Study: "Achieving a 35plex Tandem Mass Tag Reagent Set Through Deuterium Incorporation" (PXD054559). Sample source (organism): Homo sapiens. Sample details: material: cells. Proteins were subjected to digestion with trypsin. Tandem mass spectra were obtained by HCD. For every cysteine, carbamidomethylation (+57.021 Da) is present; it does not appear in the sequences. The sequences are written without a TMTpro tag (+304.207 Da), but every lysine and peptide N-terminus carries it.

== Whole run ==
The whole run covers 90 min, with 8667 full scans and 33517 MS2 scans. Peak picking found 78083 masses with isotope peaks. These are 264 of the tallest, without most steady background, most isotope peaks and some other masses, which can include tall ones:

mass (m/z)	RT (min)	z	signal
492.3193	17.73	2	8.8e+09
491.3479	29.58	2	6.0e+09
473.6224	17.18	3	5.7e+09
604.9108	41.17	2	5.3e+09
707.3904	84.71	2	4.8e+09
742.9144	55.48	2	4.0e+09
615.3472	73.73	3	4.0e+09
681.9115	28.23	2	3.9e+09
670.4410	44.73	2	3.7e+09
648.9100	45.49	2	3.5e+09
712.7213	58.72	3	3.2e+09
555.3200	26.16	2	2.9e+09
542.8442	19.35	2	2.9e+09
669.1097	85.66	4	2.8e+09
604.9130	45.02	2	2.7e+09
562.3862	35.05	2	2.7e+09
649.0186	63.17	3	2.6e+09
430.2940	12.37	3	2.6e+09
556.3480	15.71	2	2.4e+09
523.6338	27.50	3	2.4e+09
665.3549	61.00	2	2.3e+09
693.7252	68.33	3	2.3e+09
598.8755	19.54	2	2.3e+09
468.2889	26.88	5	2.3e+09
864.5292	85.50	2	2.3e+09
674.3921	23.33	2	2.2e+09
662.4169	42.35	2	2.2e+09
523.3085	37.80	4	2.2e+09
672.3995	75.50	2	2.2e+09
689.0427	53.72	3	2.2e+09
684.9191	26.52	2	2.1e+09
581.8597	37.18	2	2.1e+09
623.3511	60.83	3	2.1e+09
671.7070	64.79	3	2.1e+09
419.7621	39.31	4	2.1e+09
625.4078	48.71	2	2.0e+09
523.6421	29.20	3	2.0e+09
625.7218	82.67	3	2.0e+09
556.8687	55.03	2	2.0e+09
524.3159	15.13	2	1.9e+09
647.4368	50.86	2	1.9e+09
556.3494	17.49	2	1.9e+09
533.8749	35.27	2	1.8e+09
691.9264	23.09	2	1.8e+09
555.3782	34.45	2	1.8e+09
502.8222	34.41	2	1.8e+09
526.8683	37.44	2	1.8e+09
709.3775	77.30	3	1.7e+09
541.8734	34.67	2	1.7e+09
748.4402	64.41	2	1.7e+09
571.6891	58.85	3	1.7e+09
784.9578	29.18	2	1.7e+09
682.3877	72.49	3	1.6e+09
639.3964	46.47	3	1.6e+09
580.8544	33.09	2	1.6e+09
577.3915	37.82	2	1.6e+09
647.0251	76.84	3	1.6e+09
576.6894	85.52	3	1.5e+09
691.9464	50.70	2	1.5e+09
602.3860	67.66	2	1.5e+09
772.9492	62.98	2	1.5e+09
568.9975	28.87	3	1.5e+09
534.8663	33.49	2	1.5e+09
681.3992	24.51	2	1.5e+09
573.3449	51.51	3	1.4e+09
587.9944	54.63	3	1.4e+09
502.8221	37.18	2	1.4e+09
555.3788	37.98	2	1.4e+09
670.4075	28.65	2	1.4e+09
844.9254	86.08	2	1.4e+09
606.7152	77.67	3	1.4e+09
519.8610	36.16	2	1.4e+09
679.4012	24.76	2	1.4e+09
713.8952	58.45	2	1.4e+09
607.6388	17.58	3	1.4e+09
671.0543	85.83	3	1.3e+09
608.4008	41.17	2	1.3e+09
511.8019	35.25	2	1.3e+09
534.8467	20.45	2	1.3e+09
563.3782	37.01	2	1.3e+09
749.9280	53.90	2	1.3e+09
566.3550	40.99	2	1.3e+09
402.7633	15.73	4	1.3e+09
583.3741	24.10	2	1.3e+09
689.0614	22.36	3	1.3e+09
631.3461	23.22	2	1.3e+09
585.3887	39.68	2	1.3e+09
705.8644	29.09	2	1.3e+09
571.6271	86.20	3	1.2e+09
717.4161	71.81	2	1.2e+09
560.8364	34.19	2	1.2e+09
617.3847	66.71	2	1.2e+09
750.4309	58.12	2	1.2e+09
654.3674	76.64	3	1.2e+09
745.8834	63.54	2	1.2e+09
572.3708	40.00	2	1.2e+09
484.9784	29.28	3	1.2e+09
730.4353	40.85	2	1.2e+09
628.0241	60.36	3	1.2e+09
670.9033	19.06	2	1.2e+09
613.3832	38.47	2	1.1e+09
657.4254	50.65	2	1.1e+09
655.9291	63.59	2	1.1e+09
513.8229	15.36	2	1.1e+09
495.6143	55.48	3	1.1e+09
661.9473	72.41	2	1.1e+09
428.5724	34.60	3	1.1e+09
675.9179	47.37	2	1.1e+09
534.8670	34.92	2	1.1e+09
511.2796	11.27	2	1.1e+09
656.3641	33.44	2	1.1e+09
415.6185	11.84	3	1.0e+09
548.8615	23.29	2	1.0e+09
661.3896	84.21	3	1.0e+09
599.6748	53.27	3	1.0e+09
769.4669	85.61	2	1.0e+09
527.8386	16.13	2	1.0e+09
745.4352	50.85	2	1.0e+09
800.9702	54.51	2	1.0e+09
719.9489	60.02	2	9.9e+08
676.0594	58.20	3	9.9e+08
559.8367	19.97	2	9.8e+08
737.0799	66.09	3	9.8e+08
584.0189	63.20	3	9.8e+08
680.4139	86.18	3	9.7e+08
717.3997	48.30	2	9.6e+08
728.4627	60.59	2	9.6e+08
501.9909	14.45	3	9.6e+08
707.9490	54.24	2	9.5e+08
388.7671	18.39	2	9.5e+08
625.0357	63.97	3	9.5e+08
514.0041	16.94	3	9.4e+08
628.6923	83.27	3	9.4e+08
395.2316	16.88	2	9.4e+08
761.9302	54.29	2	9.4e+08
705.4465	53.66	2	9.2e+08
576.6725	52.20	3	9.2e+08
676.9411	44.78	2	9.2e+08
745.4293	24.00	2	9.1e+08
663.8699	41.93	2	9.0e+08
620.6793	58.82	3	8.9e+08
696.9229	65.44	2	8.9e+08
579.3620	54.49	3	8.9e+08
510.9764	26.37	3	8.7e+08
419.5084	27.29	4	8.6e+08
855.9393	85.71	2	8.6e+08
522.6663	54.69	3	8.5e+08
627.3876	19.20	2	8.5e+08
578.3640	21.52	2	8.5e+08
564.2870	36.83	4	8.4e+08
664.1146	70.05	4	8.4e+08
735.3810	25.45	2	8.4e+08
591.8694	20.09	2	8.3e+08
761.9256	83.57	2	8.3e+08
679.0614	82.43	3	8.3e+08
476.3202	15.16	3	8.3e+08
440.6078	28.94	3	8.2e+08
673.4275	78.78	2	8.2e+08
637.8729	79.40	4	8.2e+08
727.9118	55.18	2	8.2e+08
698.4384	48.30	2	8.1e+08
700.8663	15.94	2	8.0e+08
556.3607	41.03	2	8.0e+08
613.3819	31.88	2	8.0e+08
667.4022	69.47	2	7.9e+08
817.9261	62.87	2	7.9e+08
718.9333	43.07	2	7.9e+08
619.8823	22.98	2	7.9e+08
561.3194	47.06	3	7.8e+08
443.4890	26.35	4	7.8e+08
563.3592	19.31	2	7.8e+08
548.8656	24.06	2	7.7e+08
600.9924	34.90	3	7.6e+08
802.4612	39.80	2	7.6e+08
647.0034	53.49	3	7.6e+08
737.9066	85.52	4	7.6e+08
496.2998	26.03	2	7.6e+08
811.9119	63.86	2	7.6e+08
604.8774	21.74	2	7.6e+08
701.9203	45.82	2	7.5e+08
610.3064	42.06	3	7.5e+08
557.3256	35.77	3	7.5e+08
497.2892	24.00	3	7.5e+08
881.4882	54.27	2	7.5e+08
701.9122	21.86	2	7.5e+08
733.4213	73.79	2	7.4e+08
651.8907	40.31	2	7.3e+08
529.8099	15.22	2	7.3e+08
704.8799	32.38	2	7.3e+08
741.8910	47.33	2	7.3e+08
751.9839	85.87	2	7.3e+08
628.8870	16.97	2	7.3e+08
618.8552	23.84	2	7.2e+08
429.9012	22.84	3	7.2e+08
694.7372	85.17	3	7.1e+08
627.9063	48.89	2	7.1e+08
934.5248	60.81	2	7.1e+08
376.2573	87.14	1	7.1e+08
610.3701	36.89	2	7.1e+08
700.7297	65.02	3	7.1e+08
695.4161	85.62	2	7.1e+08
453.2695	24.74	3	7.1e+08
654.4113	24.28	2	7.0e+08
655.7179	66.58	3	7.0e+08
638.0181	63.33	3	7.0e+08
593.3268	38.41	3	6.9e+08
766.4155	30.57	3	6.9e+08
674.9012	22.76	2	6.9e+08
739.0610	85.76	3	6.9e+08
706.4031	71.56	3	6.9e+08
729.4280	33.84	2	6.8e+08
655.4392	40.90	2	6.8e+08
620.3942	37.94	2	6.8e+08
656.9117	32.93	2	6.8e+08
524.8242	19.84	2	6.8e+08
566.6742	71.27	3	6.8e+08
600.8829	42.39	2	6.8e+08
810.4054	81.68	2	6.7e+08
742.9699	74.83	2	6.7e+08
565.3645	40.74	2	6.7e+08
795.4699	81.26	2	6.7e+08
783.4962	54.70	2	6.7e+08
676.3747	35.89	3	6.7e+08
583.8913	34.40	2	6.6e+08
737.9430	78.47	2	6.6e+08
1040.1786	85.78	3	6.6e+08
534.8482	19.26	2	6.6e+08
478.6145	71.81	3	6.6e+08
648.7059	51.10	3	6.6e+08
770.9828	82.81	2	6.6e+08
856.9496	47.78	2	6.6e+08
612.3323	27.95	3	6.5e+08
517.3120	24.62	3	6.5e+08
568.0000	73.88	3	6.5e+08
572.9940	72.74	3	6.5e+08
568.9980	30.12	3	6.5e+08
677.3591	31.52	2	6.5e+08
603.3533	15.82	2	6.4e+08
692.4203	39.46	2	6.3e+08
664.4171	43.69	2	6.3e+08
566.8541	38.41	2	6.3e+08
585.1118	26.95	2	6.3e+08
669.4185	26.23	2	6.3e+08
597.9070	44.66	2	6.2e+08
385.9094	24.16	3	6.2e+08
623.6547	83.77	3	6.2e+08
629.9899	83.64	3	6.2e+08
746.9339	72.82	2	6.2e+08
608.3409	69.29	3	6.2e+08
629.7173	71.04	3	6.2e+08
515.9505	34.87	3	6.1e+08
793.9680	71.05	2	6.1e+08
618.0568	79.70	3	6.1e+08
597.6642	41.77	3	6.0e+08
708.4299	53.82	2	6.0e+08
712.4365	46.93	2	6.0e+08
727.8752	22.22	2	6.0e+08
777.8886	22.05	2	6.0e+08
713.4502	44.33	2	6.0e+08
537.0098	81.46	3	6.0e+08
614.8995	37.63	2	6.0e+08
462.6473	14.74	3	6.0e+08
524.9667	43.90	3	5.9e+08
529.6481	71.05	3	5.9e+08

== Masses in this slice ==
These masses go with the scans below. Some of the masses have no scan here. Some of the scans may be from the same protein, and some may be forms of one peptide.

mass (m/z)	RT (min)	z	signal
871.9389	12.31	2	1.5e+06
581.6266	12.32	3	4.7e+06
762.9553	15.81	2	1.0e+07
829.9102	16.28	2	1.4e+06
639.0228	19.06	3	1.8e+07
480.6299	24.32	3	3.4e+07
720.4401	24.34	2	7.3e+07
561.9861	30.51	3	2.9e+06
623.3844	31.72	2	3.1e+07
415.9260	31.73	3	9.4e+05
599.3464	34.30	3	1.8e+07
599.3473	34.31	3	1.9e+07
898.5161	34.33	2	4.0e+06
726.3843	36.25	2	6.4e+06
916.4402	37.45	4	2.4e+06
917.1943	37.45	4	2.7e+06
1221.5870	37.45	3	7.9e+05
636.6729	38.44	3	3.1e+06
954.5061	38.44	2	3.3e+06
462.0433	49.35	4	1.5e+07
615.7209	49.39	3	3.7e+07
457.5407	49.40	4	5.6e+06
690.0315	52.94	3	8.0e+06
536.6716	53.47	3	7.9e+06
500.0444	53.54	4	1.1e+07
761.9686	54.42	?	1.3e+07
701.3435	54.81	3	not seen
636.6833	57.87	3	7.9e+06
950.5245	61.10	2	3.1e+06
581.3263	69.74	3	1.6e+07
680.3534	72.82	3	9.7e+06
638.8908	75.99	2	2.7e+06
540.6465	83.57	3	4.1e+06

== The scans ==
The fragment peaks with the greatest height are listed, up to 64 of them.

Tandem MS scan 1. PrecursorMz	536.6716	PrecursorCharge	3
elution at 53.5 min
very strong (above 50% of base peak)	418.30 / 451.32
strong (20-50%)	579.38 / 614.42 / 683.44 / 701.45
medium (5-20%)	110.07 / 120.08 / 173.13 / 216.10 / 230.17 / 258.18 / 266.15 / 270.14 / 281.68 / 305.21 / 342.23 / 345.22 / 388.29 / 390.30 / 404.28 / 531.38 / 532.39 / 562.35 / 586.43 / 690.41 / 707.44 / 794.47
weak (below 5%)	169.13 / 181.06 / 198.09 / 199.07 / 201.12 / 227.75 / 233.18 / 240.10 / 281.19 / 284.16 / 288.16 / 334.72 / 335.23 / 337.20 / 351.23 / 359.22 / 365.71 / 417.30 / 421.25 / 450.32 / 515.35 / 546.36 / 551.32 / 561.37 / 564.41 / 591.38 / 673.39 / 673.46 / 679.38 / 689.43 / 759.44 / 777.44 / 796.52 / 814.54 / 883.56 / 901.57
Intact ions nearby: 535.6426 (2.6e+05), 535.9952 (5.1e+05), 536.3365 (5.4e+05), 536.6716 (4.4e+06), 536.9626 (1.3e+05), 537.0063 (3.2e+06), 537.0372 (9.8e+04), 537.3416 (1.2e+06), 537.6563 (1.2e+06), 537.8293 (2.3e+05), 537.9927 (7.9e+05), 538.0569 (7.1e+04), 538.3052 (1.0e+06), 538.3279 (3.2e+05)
ID: LPVSLSQQK
Assignment confidence: 99%
Protein: Peroxisomal membrane protein PEX16 (PEX16, Q9Y5Y5)
Assigned peaks:
* 451.32 = y1
* 579.38 = y2
* 707.44 = y3
* 794.47 = y4
* 418.30 = b1
* 515.35 = b2
* 614.42 = b3
* 701.45 = b4
* 814.54 = b5
* 901.57 = b6
* 561.37 = y2-H2O
* 562.35 = y2-NH3
* 281.68 = y2-NH3 2+
* 689.43 = y3-H2O
* 690.41 = y3-NH3
* 777.44 = y4-NH3
* 683.44 = b4-H2O
* 796.52 = b5-H2O
* 883.56 = b6-H2O
* 390.30 = a1
* 586.43 = a3
* 673.46 = a4
* 173.13 = int(SL-CO)
* 198.09 = int(SQ-H2O)
* 201.12 = int(SL)
* 216.10 = int(SQ)
* 266.15 = int(PVS-H2O)
* 270.14 = int(SLS-H2O)
* 284.16 = int(PVS)
* 288.16 = int(SLS)
* 305.21 = tag ion

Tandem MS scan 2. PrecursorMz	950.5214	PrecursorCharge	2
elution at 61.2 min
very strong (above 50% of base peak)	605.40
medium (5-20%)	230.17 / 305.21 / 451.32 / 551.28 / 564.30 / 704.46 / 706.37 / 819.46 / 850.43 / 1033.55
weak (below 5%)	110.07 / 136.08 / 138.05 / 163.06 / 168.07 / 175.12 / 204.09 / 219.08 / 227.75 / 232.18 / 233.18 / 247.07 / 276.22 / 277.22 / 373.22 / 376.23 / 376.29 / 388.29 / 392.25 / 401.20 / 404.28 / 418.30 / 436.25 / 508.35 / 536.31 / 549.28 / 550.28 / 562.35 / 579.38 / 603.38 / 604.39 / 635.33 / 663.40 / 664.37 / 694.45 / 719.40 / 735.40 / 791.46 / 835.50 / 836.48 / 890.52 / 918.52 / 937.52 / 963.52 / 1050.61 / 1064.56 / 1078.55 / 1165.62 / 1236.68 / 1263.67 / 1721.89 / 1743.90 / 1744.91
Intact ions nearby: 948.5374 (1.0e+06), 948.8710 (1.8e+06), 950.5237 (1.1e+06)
ID: MDLADLTEQQK
Assignment confidence: 99%
Protein: Mitochondrial ribosome-associated GTPase 1 (MTG1, Q9BT17)
Assigned peaks:
* 451.32 = y1
* 579.38 = y2
* 836.48 = y4
* 937.52 = y5
* 1050.61 = y6
* 1236.68 = y8
* 436.25 = b1
* 551.28 = b2
* 664.37 = b3
* 735.40 = b4
* 850.43 = b5
* 963.52 = b6
* 1064.56 = b7
* 562.35 = y2-NH3
* 819.46 = y4-NH3
* 305.21 = tag ion

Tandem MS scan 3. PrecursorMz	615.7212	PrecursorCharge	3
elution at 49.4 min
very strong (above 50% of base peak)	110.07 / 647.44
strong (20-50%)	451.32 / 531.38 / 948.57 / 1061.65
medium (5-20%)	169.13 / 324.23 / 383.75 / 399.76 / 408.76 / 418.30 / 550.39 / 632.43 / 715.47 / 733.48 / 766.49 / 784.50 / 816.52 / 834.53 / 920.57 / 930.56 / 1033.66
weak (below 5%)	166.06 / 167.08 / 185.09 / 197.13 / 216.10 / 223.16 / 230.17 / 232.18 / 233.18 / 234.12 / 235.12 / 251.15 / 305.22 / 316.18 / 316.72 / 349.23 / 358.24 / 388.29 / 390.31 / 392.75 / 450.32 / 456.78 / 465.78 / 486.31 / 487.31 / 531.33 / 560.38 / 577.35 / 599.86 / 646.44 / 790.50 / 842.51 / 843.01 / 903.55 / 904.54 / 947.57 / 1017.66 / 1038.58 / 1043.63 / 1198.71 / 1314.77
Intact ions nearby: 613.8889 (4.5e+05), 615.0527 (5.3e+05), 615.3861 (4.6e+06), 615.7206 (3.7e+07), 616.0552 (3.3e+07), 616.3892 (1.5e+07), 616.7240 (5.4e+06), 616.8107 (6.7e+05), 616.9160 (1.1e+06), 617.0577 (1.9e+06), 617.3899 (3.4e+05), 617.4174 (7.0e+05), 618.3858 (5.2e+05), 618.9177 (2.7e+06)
ID: IITTTNLHPVK
Assignment confidence: 99%
Protein: Ankyrin repeat and MYND domain-containing protein 2 (ANKMY2, Q8IV38)
Assigned peaks:
* 451.32 = y1
* 550.39 = y2
* 647.44 = y3
* 324.23 = y3 2+
* 784.50 = y4
* 392.75 = y4 2+
* 1314.77 = y9
* 418.30 = b1
* 531.38 = b2
* 632.43 = b3
* 733.48 = b4
* 834.53 = b5
* 948.57 = b6
* 1061.65 = b7
* 1198.71 = b8
* 599.86 = b8 2+
* 766.49 = y4-H2O
* 715.47 = b4-H2O
* 816.52 = b5-H2O
* 930.56 = b6-H2O
* 1043.63 = b7-H2O
* 390.31 = a1
* 920.57 = a6
* 1033.66 = a7
* 169.13 = int(PV-CO)
* 197.13 = int(PV)
* 216.10 = int(TN)
* 223.16 = int(LH-CO)
* 235.12 = int(HP)
* 251.15 = int(LH)
* 110.07 = immonium H
* 305.22 = tag ion

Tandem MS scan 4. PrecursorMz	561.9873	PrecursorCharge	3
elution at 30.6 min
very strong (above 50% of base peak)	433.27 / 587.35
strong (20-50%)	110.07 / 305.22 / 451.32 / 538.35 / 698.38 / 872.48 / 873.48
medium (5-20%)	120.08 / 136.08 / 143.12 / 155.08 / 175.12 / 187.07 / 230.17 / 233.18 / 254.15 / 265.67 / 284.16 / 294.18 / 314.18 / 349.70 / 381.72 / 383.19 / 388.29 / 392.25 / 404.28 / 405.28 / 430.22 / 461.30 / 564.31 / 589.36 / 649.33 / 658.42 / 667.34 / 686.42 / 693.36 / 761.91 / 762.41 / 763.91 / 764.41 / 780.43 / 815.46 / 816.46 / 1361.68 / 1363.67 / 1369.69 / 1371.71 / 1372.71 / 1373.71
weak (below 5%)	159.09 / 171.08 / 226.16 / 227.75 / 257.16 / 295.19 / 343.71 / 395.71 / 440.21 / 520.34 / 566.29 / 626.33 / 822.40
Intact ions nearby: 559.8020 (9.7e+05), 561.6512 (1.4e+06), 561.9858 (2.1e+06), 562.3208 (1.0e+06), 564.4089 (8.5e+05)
ID: no confident match

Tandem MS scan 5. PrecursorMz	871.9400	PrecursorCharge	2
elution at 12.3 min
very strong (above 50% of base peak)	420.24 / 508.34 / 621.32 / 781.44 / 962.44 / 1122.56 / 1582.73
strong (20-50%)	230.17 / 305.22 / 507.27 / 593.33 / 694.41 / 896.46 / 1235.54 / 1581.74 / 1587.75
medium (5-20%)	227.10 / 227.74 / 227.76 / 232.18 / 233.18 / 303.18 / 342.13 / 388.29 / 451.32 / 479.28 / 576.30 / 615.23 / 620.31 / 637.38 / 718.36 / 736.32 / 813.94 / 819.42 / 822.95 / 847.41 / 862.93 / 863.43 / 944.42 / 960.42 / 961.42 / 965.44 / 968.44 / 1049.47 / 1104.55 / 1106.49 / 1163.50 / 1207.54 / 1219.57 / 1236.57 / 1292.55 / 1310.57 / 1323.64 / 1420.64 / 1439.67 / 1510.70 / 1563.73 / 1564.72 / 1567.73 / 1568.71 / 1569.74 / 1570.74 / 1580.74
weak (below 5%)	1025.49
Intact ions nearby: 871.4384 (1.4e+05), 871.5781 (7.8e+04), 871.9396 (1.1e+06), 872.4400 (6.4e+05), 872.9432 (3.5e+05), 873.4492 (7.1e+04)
ID: DSNPEDSGEGK
Assignment confidence: 99%
Protein: Ankyrin repeat and MYND domain-containing protein 2 (ANKMY2, Q8IV38)
Assigned peaks:
* 451.32 = y1
* 508.34 = y2
* 637.38 = y3
* 694.41 = y4
* 781.44 = y5
* 896.46 = y6
* 1122.56 = y8
* 1323.64 = y10
* 420.24 = b1
* 507.27 = b2
* 621.32 = b3
* 718.36 = b4
* 847.41 = b5
* 962.44 = b6
* 1049.47 = b7
* 1106.49 = b8
* 1235.54 = b9
* 1292.55 = b10
* 1104.55 = y8-H2O
* 1219.57 = y9-NH3
* 944.42 = b6-H2O
* 479.28 = a2
* 593.33 = a3
* 819.42 = a5
* 1207.54 = a9
* 862.93 = precursor-H2O 2+
* 863.43 = precursor-NH3 2+
* 227.10 = int(PE)
* 342.13 = int(PED)
* 615.23 = int(PEDSGE)
* 305.22 = tag ion

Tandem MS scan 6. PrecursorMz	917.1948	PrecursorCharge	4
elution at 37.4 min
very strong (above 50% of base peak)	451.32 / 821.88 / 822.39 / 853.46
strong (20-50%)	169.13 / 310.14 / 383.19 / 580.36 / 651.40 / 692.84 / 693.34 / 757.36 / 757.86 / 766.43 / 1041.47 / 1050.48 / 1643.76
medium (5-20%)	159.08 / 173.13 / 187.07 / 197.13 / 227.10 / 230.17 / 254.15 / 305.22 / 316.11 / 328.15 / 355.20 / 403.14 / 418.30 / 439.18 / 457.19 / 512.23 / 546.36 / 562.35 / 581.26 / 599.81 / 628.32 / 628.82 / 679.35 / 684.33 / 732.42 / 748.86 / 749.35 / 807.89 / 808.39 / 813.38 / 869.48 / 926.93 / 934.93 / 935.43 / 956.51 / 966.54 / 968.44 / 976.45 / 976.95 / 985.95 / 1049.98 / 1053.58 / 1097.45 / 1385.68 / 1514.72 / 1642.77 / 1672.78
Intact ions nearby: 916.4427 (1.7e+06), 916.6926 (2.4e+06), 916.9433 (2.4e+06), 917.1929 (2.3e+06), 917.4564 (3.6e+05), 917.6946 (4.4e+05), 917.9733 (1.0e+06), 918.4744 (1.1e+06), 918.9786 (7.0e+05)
ID: LQGEHSQNGEEEPETEPVGEESISDAEK with an M+3 precursor
Assignment confidence: 99%
Protein: RILP-like protein 1 (RILPL1, Q5EBL4)
Assigned peaks:
* 451.32 = y1
* 580.36 = y2
* 651.40 = y3
* 766.43 = y4
* 853.46 = y5
* 966.54 = y6
* 1053.58 = y7
* 418.30 = b1
* 546.36 = b2
* 732.42 = b4
* 869.48 = b5
* 956.51 = b6
* 599.81 = b8 2+
* 628.32 = b9 2+
* 692.84 = b10 2+
* 757.36 = b11 2+
* 1642.77 = b12
* 821.88 = b12 2+
* 934.93 = b14 2+
* 1049.98 = b16 2+
* 562.35 = y2-H2O
* 684.33 = b10-NH3 2+
* 748.86 = b11-NH3 2+
* 813.38 = b12-NH3 2+
* 976.45 = b15-H2O 2+
* 976.95 = b15-NH3 2+
* 1041.47 = b16-NH3 2+
* 159.08 = int(GE-CO)
* 169.13 = int(PV-CO)
* 187.07 = int(GE)
* 197.13 = int(PV)
* 227.10 = int(EP)
* 254.15 = int(PVG)
* 310.14 = int(PET-H2O)
* 316.11 = int(GEE)
* 328.15 = int(PET)
* 383.19 = int(EPVG)
* 403.14 = int(GEES)
* 457.19 = int(EPET)
* 512.23 = int(PVGEE)
* 305.22 = tag ion
* 628.82 = b9 2+ M+1
* 693.34 = b10 2+ M+1
* 757.86 = b11 2+ M+1
* 822.39 = b12 2+ M+1
* 935.43 = b14 2+ M+1
* 1050.48 = b16 2+ M+1
* 1643.76 = b12 M+1

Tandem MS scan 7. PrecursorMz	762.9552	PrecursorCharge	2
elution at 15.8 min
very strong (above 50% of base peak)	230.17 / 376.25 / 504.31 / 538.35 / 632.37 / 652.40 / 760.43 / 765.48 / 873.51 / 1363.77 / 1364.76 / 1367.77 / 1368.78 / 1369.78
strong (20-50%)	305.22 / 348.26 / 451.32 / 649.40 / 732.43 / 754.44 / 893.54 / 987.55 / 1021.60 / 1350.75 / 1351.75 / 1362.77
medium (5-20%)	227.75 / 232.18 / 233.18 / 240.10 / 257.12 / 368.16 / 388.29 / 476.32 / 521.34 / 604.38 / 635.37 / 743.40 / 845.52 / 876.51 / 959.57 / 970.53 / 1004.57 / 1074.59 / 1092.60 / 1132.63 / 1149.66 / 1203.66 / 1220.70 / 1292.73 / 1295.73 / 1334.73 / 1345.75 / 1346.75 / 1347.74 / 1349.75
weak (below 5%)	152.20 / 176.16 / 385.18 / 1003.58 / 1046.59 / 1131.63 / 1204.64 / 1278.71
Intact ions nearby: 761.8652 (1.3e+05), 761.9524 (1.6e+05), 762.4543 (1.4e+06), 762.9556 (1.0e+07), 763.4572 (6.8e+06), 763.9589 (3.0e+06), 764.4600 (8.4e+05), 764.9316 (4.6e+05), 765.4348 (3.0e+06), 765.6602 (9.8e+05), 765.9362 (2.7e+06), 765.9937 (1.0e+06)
ID: AQQQLNSK
Assignment confidence: 99%
Protein: STE20-like serine/threonine-protein kinase (SLK, Q9H2G2)
Assigned peaks:
* 451.32 = y1
* 538.35 = y2
* 652.40 = y3
* 765.48 = y4
* 893.54 = y5
* 1021.60 = y6
* 1149.66 = y7
* 376.25 = b1
* 504.31 = b2
* 632.37 = b3
* 760.43 = b4
* 873.51 = b5
* 987.55 = b6
* 1074.59 = b7
* 635.37 = y3-NH3
* 876.51 = y5-NH3
* 1003.58 = y6-H2O
* 1004.57 = y6-NH3
* 1132.63 = y7-NH3
* 743.40 = b4-NH3
* 970.53 = b6-NH3
* 348.26 = a1
* 476.32 = a2
* 604.38 = a3
* 732.43 = a4
* 845.52 = a5
* 959.57 = a6
* 1046.59 = a7
* 754.44 = precursor-NH3 2+
* 257.12 = int(QQ)
* 385.18 = int(QQQ)
* 305.22 = tag ion

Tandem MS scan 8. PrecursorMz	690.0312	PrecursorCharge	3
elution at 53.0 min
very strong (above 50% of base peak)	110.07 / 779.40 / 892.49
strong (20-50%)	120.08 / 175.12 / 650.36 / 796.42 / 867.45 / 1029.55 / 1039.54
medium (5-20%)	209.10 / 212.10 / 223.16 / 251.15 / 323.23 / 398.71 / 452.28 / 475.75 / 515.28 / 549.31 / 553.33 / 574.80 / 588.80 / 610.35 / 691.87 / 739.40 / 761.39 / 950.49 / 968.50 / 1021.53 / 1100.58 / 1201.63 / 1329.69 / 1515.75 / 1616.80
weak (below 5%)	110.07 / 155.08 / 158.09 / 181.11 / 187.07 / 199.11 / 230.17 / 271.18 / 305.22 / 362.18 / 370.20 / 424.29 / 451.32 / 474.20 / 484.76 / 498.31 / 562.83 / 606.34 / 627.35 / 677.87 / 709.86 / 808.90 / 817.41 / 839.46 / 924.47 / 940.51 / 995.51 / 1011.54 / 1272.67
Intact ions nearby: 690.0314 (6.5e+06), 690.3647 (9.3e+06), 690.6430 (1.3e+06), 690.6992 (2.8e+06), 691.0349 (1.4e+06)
ID: FTGEGATAHLETGGFIR
Assignment confidence: 99%
Protein: Choline dehydrogenase, mitochondrial (CHDH, Q8NE62)
Assigned peaks:
* 175.12 = y1
* 549.31 = y5
* 650.36 = y6
* 779.40 = y7
* 892.49 = y8
* 1029.55 = y9
* 515.28 = y9 2+
* 1100.58 = y10
* 1201.63 = y11
* 1272.67 = y12
* 1329.69 = y13
* 1515.75 = y15
* 1616.80 = y16
* 808.90 = y16 2+
* 452.28 = b1
* 553.33 = b2
* 610.35 = b3
* 739.40 = b4
* 796.42 = b5
* 867.45 = b6
* 968.50 = b7
* 1039.54 = b8
* 588.80 = b9 2+
* 709.86 = b11 2+
* 817.41 = b14 2+
* 158.09 = y1-NH3
* 271.18 = y2-NH3
* 761.39 = y7-H2O
* 1011.54 = y9-H2O
* 950.49 = b7-H2O
* 1021.53 = b8-H2O
* 424.29 = a1
* 839.46 = a6
* 940.51 = a7
* 181.11 = int(AH-CO)
* 187.07 = int(GE)
* 209.10 = int(AH)
* 223.16 = int(HL-CO)
* 251.15 = int(HL)
* 110.07 = immonium H
* 120.08 = immonium F
* 305.22 = tag ion

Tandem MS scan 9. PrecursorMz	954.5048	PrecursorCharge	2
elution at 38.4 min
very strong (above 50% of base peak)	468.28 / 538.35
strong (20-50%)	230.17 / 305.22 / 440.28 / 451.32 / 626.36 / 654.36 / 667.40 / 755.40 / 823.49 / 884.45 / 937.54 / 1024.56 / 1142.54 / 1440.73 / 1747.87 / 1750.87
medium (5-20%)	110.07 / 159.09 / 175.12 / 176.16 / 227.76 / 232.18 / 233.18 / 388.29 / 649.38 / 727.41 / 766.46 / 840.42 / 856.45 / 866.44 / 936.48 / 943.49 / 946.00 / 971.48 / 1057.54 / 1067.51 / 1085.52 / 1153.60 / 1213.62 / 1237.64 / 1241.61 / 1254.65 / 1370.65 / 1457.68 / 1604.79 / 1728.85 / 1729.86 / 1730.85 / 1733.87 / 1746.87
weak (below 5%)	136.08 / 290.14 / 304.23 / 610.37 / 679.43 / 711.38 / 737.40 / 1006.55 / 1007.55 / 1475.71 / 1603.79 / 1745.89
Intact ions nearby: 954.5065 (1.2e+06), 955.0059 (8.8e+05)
ID: YWTESNGVESK
Assignment confidence: 99%
Protein: Maternal embryonic leucine zipper kinase (MELK, Q14680)
Assigned peaks:
* 451.32 = y1
* 538.35 = y2
* 667.40 = y3
* 766.46 = y4
* 823.49 = y5
* 937.54 = y6
* 1024.56 = y7
* 1153.60 = y8
* 1254.65 = y9
* 1440.73 = y10
* 468.28 = b1
* 654.36 = b2
* 755.40 = b3
* 884.45 = b4
* 971.48 = b5
* 1085.52 = b6
* 1142.54 = b7
* 1241.61 = b8
* 1370.65 = b9
* 1457.68 = b10
* 649.38 = y3-H2O
* 1006.55 = y7-H2O
* 737.40 = b3-H2O
* 866.44 = b4-H2O
* 1067.51 = b6-H2O
* 440.28 = a1
* 626.36 = a2
* 727.41 = a3
* 856.45 = a4
* 943.49 = a5
* 1213.62 = a8
* 946.00 = precursor-NH3 2+
* 136.08 = immonium Y
* 159.09 = immonium W
* 305.22 = tag ion

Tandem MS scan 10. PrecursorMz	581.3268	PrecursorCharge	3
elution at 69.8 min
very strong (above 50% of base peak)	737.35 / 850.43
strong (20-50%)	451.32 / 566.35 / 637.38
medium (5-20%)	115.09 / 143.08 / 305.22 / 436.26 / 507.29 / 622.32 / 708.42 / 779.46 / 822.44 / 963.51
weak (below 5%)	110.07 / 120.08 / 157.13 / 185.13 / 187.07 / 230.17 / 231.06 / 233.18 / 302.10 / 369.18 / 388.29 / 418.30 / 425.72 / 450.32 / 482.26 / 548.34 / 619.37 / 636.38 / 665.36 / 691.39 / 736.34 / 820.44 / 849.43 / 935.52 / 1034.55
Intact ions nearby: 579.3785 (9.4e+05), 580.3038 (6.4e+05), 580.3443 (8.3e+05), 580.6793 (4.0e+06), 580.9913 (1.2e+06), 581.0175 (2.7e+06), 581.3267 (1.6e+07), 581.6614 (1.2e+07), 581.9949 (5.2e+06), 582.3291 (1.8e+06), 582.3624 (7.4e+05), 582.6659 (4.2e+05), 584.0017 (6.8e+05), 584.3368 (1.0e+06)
ID: MADDLLAAADK
Assignment confidence: 99%
Protein: Speckle-type POZ protein (SPOP, O43791)
Assigned peaks:
* 451.32 = y1
* 566.35 = y2
* 637.38 = y3
* 708.42 = y4
* 779.46 = y5
* 436.26 = b1
* 507.29 = b2
* 622.32 = b3
* 737.35 = b4
* 850.43 = b5
* 963.51 = b6
* 1034.55 = b7
* 548.34 = y2-H2O
* 619.37 = y3-H2O
* 691.39 = y4-NH3
* 822.44 = a5
* 935.52 = a6
* 115.09 = int(AA-CO)
* 143.08 = int(AA)
* 157.13 = int(LA-CO)
* 185.13 = int(LA)
* 187.07 = int(AD)
* 231.06 = int(DD)
* 302.10 = int(ADD)
* 305.22 = tag ion

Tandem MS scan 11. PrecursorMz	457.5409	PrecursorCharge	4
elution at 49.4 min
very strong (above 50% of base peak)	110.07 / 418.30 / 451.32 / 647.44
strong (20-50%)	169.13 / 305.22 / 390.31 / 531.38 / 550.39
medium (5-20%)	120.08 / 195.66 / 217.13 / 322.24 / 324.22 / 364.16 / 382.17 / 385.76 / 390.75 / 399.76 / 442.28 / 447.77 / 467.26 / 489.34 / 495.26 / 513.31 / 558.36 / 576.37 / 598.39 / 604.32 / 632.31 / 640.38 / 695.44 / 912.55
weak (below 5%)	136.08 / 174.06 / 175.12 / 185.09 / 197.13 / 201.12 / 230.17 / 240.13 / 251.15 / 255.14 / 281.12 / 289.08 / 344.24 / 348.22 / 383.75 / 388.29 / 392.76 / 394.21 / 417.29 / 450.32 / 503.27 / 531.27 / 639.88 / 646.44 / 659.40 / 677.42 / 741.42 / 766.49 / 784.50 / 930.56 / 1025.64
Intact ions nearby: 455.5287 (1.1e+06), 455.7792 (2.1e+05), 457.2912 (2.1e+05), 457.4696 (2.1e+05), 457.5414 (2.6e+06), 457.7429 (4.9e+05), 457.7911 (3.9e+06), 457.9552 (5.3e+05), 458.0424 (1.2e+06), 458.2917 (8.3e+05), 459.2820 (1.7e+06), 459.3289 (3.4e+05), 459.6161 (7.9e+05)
ID: IIT[Dehydrated]TTNLHPVK
Assignment confidence: 30%
Other possibilities: IITTT[Dehydrated]NLHPVK (30%); IITT[Dehydrated]TNLHPVK (30%)
Protein: Ankyrin repeat and MYND domain-containing protein 2 (ANKMY2, Q8IV38)
Assigned peaks for the first candidate:
* 451.32 = y1
* 550.39 = y2
* 647.44 = y3
* 324.22 = y3 2+
* 784.50 = y4
* 392.76 = y4 2+
* 418.30 = b1
* 531.38 = b2
* 930.56 = b6
* 766.49 = y4-H2O
* 639.88 = y9-H2O 2+
* 640.38 = y9-NH3 2+
* 912.55 = b6-H2O
* 1025.64 = b7-H2O
* 390.31 = a1
* 169.13 = int(IT[Dehydrated]-CO)
* 185.09 = int(T[Dehydrated]T)
* 197.13 = int(IT[Dehydrated])
* 251.15 = int(LH)
* 110.07 = immonium H
* 305.22 = tag ion

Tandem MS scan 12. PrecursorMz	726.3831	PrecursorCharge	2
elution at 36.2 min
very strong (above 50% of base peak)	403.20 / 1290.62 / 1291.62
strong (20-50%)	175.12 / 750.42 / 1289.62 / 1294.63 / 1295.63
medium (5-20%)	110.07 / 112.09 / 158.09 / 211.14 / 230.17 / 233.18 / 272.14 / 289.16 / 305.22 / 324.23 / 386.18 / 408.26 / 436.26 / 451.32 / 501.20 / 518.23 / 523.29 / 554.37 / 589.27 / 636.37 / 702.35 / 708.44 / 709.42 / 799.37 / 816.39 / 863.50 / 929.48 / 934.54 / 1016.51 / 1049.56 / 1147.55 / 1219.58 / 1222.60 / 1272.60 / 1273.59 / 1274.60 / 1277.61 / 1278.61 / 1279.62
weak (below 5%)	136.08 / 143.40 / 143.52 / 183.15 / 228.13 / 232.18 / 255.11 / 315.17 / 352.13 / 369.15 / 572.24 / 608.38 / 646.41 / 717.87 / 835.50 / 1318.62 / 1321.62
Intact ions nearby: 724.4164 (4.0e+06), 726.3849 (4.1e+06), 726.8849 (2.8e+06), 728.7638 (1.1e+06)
ID: MSLNIADNNR
Assignment confidence: 99%
Protein: E3 ubiquitin-protein ligase AMFR (AMFR, Q9UKV5)
Assigned peaks:
* 175.12 = y1
* 289.16 = y2
* 403.20 = y3
* 518.23 = y4
* 589.27 = y5
* 702.35 = y6
* 816.39 = y7
* 929.48 = y8
* 1016.51 = y9
* 436.26 = b1
* 523.29 = b2
* 636.37 = b3
* 750.42 = b4
* 863.50 = b5
* 934.54 = b6
* 1049.56 = b7
* 158.09 = y1-NH3
* 272.14 = y2-NH3
* 386.18 = y3-NH3
* 501.20 = y4-NH3
* 572.24 = y5-NH3
* 799.37 = y7-NH3
* 408.26 = a1
* 608.38 = a3
* 835.50 = a5
* 717.87 = precursor-NH3 2+
* 228.13 = int(LN)
* 315.17 = int(SLN)
* 112.09 = immonium R-NH3
* 305.22 = tag ion

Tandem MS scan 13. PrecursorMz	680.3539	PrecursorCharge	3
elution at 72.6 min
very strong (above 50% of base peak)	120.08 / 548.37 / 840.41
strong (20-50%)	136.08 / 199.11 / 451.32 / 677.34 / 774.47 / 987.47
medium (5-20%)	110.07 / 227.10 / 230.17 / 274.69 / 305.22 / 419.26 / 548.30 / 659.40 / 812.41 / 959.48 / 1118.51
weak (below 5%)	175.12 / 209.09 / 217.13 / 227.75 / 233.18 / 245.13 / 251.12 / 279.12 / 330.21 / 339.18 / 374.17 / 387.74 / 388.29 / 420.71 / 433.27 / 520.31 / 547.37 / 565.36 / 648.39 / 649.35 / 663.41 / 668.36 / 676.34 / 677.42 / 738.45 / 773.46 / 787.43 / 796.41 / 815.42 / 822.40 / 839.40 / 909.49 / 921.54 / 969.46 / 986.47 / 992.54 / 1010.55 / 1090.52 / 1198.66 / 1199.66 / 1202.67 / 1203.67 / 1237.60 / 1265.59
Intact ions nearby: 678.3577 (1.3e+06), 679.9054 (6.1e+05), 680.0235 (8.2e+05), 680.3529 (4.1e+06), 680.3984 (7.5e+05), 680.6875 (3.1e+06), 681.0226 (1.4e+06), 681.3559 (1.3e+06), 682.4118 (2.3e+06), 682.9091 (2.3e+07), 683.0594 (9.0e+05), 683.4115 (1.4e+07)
ID: NEEYFMFPEPK
Assignment confidence: 99%
Protein: Maternal embryonic leucine zipper kinase (MELK, Q14680)
Assigned peaks:
* 451.32 = y1
* 548.37 = y2
* 274.69 = y2 2+
* 677.42 = y3
* 774.47 = y4
* 387.74 = y4 2+
* 921.54 = y5
* 419.26 = b1
* 548.30 = b2
* 677.34 = b3
* 840.41 = b4
* 987.47 = b5
* 1118.51 = b6
* 1265.59 = b7
* 659.40 = y3-H2O
* 330.21 = y3-H2O 2+
* 822.40 = b4-H2O
* 969.46 = b5-H2O
* 520.31 = a2
* 649.35 = a3
* 812.41 = a4
* 959.48 = a5
* 1090.52 = a6
* 199.11 = int(PE-CO)
* 209.09 = int(PE-H2O)
* 217.13 = int(FP-CO)
* 227.10 = int(PE)
* 245.13 = int(FP)
* 251.12 = int(FM-CO)
* 279.12 = int(FM)
* 374.17 = int(FPE)
* 120.08 = immonium F
* 136.08 = immonium Y
* 305.22 = tag ion

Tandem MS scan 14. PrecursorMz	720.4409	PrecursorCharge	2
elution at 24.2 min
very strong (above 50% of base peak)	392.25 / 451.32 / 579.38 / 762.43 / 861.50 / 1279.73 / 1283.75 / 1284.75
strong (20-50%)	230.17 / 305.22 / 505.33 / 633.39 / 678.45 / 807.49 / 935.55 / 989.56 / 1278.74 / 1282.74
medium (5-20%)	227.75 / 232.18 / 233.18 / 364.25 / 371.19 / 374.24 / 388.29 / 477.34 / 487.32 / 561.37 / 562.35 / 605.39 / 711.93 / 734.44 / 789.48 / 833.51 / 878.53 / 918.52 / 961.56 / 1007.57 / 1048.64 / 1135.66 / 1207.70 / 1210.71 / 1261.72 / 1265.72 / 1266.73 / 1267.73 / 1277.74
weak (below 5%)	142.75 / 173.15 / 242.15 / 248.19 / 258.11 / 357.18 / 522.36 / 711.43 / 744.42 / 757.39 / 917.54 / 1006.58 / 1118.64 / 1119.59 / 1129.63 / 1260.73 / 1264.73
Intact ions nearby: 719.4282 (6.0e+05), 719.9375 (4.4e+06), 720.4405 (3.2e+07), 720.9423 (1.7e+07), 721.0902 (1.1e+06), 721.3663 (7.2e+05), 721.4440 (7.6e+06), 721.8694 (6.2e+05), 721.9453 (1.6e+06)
ID: SIQEVQK
Assignment confidence: 99%
Protein: Exosome RNA helicase MTR4 (MTREX, P42285)
Assigned peaks:
* 451.32 = y1
* 579.38 = y2
* 678.45 = y3
* 807.49 = y4
* 935.55 = y5
* 1048.64 = y6
* 392.25 = b1
* 505.33 = b2
* 633.39 = b3
* 762.43 = b4
* 861.50 = b5
* 989.56 = b6
* 561.37 = y2-H2O
* 562.35 = y2-NH3
* 789.48 = y4-H2O
* 917.54 = y5-H2O
* 918.52 = y5-NH3
* 487.32 = b2-H2O
* 744.42 = b4-H2O
* 364.25 = a1
* 477.34 = a2
* 605.39 = a3
* 734.44 = a4
* 833.51 = a5
* 961.56 = a6
* 711.43 = precursor-H2O 2+
* 711.93 = precursor-NH3 2+
* 242.15 = int(IQ)
* 258.11 = int(QE)
* 357.18 = int(QEV)
* 371.19 = int(IQE)
* 305.22 = tag ion

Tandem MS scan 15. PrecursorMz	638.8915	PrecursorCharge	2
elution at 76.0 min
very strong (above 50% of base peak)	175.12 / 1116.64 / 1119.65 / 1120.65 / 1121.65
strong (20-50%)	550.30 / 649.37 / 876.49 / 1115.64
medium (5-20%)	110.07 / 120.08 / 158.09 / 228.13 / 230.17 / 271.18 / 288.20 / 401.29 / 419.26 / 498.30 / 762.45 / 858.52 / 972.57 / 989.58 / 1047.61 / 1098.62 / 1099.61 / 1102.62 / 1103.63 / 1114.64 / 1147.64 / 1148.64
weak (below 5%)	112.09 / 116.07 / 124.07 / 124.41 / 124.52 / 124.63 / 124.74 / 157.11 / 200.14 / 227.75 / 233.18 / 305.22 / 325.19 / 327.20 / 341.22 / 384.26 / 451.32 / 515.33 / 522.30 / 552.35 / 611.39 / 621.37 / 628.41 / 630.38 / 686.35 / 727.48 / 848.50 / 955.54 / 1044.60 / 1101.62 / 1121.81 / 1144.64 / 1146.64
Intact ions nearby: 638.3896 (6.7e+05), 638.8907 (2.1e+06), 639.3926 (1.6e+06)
ID: NMVLNLLR
Assignment confidence: 99%
Protein: Exosome RNA helicase MTR4 (MTREX, P42285)
Assigned peaks:
* 175.12 = y1
* 288.20 = y2
* 401.29 = y3
* 515.33 = y4
* 628.41 = y5
* 727.48 = y6
* 858.52 = y7
* 419.26 = b1
* 550.30 = b2
* 649.37 = b3
* 762.45 = b4
* 876.49 = b5
* 989.58 = b6
* 157.11 = y1-H2O
* 158.09 = y1-NH3
* 271.18 = y2-NH3
* 384.26 = y3-NH3
* 498.30 = y4-NH3
* 611.39 = y5-NH3
* 522.30 = a2
* 621.37 = a3
* 848.50 = a5
* 630.38 = precursor-NH3 2+
* 327.20 = int(VLN)
* 341.22 = int(LNL)
* 112.09 = immonium R-NH3
* 305.22 = tag ion

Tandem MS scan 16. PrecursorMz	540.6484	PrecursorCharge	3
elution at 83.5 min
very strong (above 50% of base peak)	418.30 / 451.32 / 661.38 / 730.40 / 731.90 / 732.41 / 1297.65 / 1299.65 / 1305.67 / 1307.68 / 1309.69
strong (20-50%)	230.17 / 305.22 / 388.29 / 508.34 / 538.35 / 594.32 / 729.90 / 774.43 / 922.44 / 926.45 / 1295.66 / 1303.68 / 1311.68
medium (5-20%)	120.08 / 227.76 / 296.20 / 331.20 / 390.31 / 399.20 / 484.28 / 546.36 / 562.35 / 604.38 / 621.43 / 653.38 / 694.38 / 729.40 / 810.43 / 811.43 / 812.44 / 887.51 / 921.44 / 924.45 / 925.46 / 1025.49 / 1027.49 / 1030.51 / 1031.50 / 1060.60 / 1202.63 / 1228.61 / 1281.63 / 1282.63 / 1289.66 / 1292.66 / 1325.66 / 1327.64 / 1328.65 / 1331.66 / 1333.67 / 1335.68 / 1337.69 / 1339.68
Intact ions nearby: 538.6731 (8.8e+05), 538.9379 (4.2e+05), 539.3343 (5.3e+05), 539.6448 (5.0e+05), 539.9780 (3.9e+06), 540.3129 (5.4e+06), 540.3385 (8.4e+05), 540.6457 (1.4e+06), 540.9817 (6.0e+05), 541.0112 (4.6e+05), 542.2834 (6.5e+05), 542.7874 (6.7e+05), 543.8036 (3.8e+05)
ID: LWLLDDSK plus a sodium ion in place of a proton (+21.982 Da), site not determined
Assignment confidence: 40%
Protein: SH2/SH3 adapter protein NCK1 (NCK1, P16333) (or a close relative), if the peptide is right
Assigned peaks:
* 451.32 = y1
* 538.35 = y2
* 653.38 = y3
* 1202.63 = y7
* 418.30 = b1
* 604.38 = b2
* 390.31 = a1
* 305.22 = tag ion

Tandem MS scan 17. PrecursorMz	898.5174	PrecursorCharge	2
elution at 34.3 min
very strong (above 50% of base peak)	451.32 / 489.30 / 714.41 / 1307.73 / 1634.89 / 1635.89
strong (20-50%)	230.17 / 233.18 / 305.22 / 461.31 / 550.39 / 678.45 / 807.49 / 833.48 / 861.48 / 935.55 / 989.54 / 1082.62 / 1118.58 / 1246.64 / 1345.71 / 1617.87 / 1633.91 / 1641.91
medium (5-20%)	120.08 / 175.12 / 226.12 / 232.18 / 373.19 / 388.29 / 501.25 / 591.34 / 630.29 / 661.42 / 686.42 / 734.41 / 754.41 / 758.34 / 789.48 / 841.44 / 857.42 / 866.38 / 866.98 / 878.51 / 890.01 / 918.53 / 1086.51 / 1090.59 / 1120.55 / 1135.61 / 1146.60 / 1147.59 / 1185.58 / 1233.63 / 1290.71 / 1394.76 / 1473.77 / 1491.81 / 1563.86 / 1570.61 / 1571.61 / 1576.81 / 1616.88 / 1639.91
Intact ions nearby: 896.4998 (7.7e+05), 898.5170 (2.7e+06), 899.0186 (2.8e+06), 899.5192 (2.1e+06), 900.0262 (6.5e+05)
ID: PSPQFQEQVK
Assignment confidence: 99%
Protein: 2'-5'-oligoadenylate synthase 3 (OAS3, Q9Y6K5)
Assigned peaks:
* 451.32 = y1
* 550.39 = y2
* 678.45 = y3
* 807.49 = y4
* 935.55 = y5
* 1082.62 = y6
* 1307.73 = y8
* 1394.76 = y9
* 489.30 = b2
* 714.41 = b4
* 861.48 = b5
* 989.54 = b6
* 1118.58 = b7
* 1246.64 = b8
* 1345.71 = b9
* 661.42 = y3-NH3
* 789.48 = y4-H2O
* 918.53 = y5-NH3
* 1290.71 = y8-NH3
* 461.31 = a2
* 686.42 = a4
* 833.48 = a5
* 1090.59 = a7
* 890.01 = precursor-NH3 2+
* 226.12 = int(PQ)
* 373.19 = int(PQF)
* 501.25 = int(PQFQ)
* 630.29 = int(PQFQE)
* 120.08 = immonium F
* 305.22 = tag ion

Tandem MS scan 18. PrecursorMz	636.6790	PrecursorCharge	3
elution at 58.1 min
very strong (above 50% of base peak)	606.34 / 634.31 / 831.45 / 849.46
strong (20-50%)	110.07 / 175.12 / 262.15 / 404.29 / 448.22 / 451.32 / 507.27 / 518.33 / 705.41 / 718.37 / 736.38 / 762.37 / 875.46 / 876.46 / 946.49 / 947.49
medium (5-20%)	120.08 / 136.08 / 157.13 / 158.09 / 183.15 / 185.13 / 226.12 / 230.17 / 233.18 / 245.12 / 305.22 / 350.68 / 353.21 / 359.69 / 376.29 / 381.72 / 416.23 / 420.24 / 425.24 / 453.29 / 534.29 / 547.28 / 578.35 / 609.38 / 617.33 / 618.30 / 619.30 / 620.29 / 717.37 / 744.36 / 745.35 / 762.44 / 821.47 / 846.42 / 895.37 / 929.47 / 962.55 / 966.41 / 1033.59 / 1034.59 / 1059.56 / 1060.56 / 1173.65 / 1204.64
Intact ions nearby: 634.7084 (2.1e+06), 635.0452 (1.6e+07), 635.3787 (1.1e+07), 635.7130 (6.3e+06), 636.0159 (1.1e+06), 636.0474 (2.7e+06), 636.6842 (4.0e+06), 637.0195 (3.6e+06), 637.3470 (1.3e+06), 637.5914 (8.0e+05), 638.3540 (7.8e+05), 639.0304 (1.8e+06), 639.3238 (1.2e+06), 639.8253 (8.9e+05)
ID: SDVVGSLALQSVGESR
Assignment confidence: 90%
Protein: NGFI-A-binding protein 1 (NAB1, Q13506)
Assigned peaks:
* 175.12 = y1
* 262.15 = y2
* 448.22 = y4
* 547.28 = y5
* 634.31 = y6
* 762.37 = y7
* 875.46 = y8
* 946.49 = y9
* 1059.56 = y10
* 507.27 = b2
* 606.34 = b3
* 705.41 = b4
* 762.44 = b5
* 849.46 = b6
* 962.55 = b7
* 1033.59 = b8
* 158.09 = y1-NH3
* 245.12 = y2-NH3
* 744.36 = y7-H2O
* 745.35 = y7-NH3
* 929.47 = y9-NH3
* 831.45 = b6-H2O
* 578.35 = a3
* 821.47 = a6
* 157.13 = int(LA-CO)
* 185.13 = int(LA)
* 305.22 = tag ion
* 876.46 = y8 M+1
* 947.49 = y9 M+1
* 1034.59 = b8 M+1

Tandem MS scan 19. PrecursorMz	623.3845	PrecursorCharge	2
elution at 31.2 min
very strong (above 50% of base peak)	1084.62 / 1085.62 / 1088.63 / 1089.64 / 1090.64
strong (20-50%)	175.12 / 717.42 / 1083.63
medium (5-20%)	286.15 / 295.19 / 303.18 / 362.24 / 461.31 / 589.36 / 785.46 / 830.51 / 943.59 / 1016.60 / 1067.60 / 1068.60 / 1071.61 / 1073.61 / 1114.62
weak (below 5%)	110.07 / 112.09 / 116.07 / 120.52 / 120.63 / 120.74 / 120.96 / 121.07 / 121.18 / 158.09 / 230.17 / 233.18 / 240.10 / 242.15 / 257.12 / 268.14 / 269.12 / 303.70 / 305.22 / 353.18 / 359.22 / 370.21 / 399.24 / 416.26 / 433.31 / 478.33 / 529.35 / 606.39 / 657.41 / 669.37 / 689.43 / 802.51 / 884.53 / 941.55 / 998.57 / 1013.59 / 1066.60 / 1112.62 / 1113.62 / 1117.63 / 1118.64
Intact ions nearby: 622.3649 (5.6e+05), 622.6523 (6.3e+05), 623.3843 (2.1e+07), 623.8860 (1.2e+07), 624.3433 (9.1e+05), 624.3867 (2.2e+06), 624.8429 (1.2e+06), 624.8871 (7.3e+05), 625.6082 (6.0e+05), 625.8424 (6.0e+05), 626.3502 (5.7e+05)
ID: GVQQLIQR
Assignment confidence: 99%
Protein: Xaa-Pro aminopeptidase 3 (XPNPEP3, Q9NQH7)
Assigned peaks:
* 175.12 = y1
* 303.18 = y2
* 416.26 = y3
* 529.35 = y4
* 657.41 = y5
* 785.46 = y6
* 884.53 = y7
* 362.24 = b1
* 461.31 = b2
* 589.36 = b3
* 717.42 = b4
* 830.51 = b5
* 943.59 = b6
* 158.09 = y1-NH3
* 286.15 = y2-NH3
* 399.24 = y3-NH3
* 433.31 = a2
* 689.43 = a4
* 802.51 = a5
* 370.21 = int(QQL)
* 112.09 = immonium R-NH3
* 305.22 = tag ion

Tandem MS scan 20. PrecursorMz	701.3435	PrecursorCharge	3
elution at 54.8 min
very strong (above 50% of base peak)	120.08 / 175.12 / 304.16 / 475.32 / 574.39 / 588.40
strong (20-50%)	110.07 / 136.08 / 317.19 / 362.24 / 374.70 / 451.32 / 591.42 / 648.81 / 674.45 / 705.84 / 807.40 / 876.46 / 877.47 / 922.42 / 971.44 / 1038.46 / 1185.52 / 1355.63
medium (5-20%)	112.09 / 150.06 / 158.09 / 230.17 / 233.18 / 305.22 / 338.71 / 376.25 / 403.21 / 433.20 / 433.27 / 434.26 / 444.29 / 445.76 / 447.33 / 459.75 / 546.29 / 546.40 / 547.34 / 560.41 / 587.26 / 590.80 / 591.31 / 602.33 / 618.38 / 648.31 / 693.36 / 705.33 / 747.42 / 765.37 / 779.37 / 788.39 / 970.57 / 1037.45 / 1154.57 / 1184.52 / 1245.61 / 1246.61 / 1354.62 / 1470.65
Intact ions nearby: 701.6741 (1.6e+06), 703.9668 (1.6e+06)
ID: unidentified

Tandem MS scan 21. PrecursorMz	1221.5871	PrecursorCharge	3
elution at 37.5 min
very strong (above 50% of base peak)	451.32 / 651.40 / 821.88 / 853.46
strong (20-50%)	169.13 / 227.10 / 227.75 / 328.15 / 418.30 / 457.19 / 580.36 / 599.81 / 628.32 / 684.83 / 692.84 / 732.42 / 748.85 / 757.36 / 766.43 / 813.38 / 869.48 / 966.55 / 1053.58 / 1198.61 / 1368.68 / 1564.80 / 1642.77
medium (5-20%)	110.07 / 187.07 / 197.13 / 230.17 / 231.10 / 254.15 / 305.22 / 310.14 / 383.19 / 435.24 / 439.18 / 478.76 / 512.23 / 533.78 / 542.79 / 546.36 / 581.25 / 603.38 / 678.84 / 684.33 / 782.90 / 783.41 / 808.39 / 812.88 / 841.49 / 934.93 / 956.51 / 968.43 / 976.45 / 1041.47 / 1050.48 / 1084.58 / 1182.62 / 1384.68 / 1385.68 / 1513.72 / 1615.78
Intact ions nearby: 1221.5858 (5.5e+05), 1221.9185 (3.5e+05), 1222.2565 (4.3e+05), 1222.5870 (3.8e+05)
ID: LQGEHSQNGEEEPETEPVGEESISDAEK
Assignment confidence: 99%
Protein: RILP-like protein 1 (RILPL1, Q5EBL4)
Assigned peaks:
* 451.32 = y1
* 580.36 = y2
* 651.40 = y3
* 766.43 = y4
* 853.46 = y5
* 966.55 = y6
* 1053.58 = y7
* 1182.62 = y8
* 1368.68 = y10
* 1564.80 = y12
* 782.90 = y12 2+
* 418.30 = b1
* 546.36 = b2
* 603.38 = b3
* 732.42 = b4
* 869.48 = b5
* 435.24 = b5 2+
* 956.51 = b6
* 478.76 = b6 2+
* 1084.58 = b7
* 542.79 = b7 2+
* 1198.61 = b8
* 599.81 = b8 2+
* 628.32 = b9 2+
* 1384.68 = b10
* 692.84 = b10 2+
* 1513.72 = b11
* 757.36 = b11 2+
* 1642.77 = b12
* 821.88 = b12 2+
* 934.93 = b14 2+
* 533.78 = b7-H2O 2+
* 684.33 = b10-NH3 2+
* 748.85 = b11-NH3 2+
* 812.88 = b12-H2O 2+
* 813.38 = b12-NH3 2+
* 976.45 = b15-H2O 2+
* 1041.47 = b16-NH3 2+
* 841.49 = a5
* 169.13 = int(PV-CO)
* 187.07 = int(GE)
* 197.13 = int(PV)
* 227.10 = int(EP)
* 231.10 = int(ET)
* 254.15 = int(PVG)
* 310.14 = int(PET-H2O)
* 328.15 = int(PET)
* 383.19 = int(EPVG)
* 457.19 = int(EPET)
* 512.23 = int(PVGEE)
* 110.07 = immonium H
* 305.22 = tag ion
* 684.83 = b10-NH3 2+ M+1
* 783.41 = y12 2+ M+1
* 1385.68 = b10 M+1

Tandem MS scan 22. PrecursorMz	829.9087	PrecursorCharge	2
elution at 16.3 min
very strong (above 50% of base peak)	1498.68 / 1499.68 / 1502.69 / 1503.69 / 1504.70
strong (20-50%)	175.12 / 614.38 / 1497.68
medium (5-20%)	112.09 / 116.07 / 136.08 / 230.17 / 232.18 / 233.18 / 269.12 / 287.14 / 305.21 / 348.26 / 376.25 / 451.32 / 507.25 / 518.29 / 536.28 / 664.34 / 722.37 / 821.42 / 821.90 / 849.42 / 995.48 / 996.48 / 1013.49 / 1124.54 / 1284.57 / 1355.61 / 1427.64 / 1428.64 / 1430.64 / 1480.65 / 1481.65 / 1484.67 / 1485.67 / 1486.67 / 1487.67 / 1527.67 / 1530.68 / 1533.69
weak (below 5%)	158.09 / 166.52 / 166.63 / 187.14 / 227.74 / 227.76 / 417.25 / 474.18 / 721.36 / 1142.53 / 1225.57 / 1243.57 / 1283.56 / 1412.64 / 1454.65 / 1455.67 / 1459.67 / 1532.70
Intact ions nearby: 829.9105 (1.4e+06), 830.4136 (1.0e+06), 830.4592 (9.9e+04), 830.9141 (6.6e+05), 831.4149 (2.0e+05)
ID: ACQGQYETIER
Assignment confidence: 99%
Protein: TBC1 domain family member 10A (TBC1D10A, Q9BXI6)
Assigned peaks:
* 175.12 = y1
* 417.25 = y3
* 518.29 = y4
* 995.48 = y8
* 1283.56 = y10
* 376.25 = b1
* 536.28 = b2
* 664.34 = b3
* 721.36 = b4
* 849.42 = b5
* 158.09 = y1-NH3
* 287.14 = y2-NH3
* 348.26 = a1
* 112.09 = immonium R-NH3
* 136.08 = immonium Y
* 305.21 = tag ion

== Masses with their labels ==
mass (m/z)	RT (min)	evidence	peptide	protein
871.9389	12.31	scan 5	DSNPEDSGEGK	ANKMY2
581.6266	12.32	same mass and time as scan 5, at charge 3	DSNPEDSGEGK	ANKMY2
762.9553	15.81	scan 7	AQQQLNSK	SLK
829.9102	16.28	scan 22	ACQGQYETIER	TBC1D10A
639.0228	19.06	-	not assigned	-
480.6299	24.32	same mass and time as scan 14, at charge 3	SIQEVQK	MTREX
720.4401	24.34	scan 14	SIQEVQK	MTREX
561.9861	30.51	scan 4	not assigned	-
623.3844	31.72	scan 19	GVQQLIQR	XPNPEP3
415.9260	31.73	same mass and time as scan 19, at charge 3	GVQQLIQR	XPNPEP3
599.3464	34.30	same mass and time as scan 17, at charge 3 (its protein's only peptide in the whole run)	PSPQFQEQVK	OAS3 (rests on one peptide)
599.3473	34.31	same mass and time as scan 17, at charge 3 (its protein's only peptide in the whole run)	PSPQFQEQVK	OAS3 (rests on one peptide)
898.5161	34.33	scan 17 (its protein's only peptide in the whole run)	PSPQFQEQVK	OAS3 (rests on one peptide)
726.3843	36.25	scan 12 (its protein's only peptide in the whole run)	MSLNIADNNR	AMFR (rests on one peptide)
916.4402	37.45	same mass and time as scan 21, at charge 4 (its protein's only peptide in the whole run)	LQGEHSQNGEEEPETEPVGEESISDAEK	RILPL1 (rests on one peptide)
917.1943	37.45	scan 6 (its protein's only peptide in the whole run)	LQGEHSQNGEEEPETEPVGEESISDAEK with an M+3 precursor	RILPL1 (rests on one peptide)
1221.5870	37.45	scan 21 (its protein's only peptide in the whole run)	LQGEHSQNGEEEPETEPVGEESISDAEK	RILPL1 (rests on one peptide)
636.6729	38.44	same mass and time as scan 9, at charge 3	YWTESNGVESK	MELK
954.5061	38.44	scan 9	YWTESNGVESK	MELK
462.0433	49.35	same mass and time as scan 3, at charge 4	IITTTNLHPVK	ANKMY2
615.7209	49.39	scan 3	IITTTNLHPVK	ANKMY2
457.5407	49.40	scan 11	IIT[Dehydrated]TTNLHPVK (site uncertain)	ANKMY2
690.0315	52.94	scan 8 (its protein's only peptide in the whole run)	FTGEGATAHLETGGFIR	CHDH (rests on one peptide)
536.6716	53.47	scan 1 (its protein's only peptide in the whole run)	LPVSLSQQK	PEX16 (rests on one peptide)
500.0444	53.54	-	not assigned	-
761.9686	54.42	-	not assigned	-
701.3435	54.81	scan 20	not assigned	-
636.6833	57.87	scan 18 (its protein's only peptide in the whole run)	SDVVGSLALQSVGESR	NAB1 (rests on one peptide)
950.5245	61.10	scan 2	MDLADLTEQQK	MTG1
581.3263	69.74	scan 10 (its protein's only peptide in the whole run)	MADDLLAAADK	SPOP (rests on one peptide)
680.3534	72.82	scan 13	NEEYFMFPEPK	MELK
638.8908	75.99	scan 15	NMVLNLLR	MTREX
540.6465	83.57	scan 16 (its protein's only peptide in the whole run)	LWLLDDSK with a sodium ion in place of a proton (+21.982 Da) (unlocalised) (only a guess)	NCK1 (or a close relative), if the peptide is right (rests on one peptide)

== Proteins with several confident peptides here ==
- Scans 3, 5 and 11: 2 peptides of Ankyrin repeat and MYND domain-containing protein 2 (ANKMY2, Q8IV38). These scans cover residues 167-177 and 406-416 of its 441 residues.
- Scans 9 and 13: 2 peptides of Maternal embryonic leucine zipper kinase (MELK, Q14680). These scans cover residues 396-406 and 435-445 of its 651 residues.
- Scans 14 and 15: 2 peptides of Exosome RNA helicase MTR4 (MTREX, P42285). These scans cover residues 568-575 and 762-768 of its 1042 residues.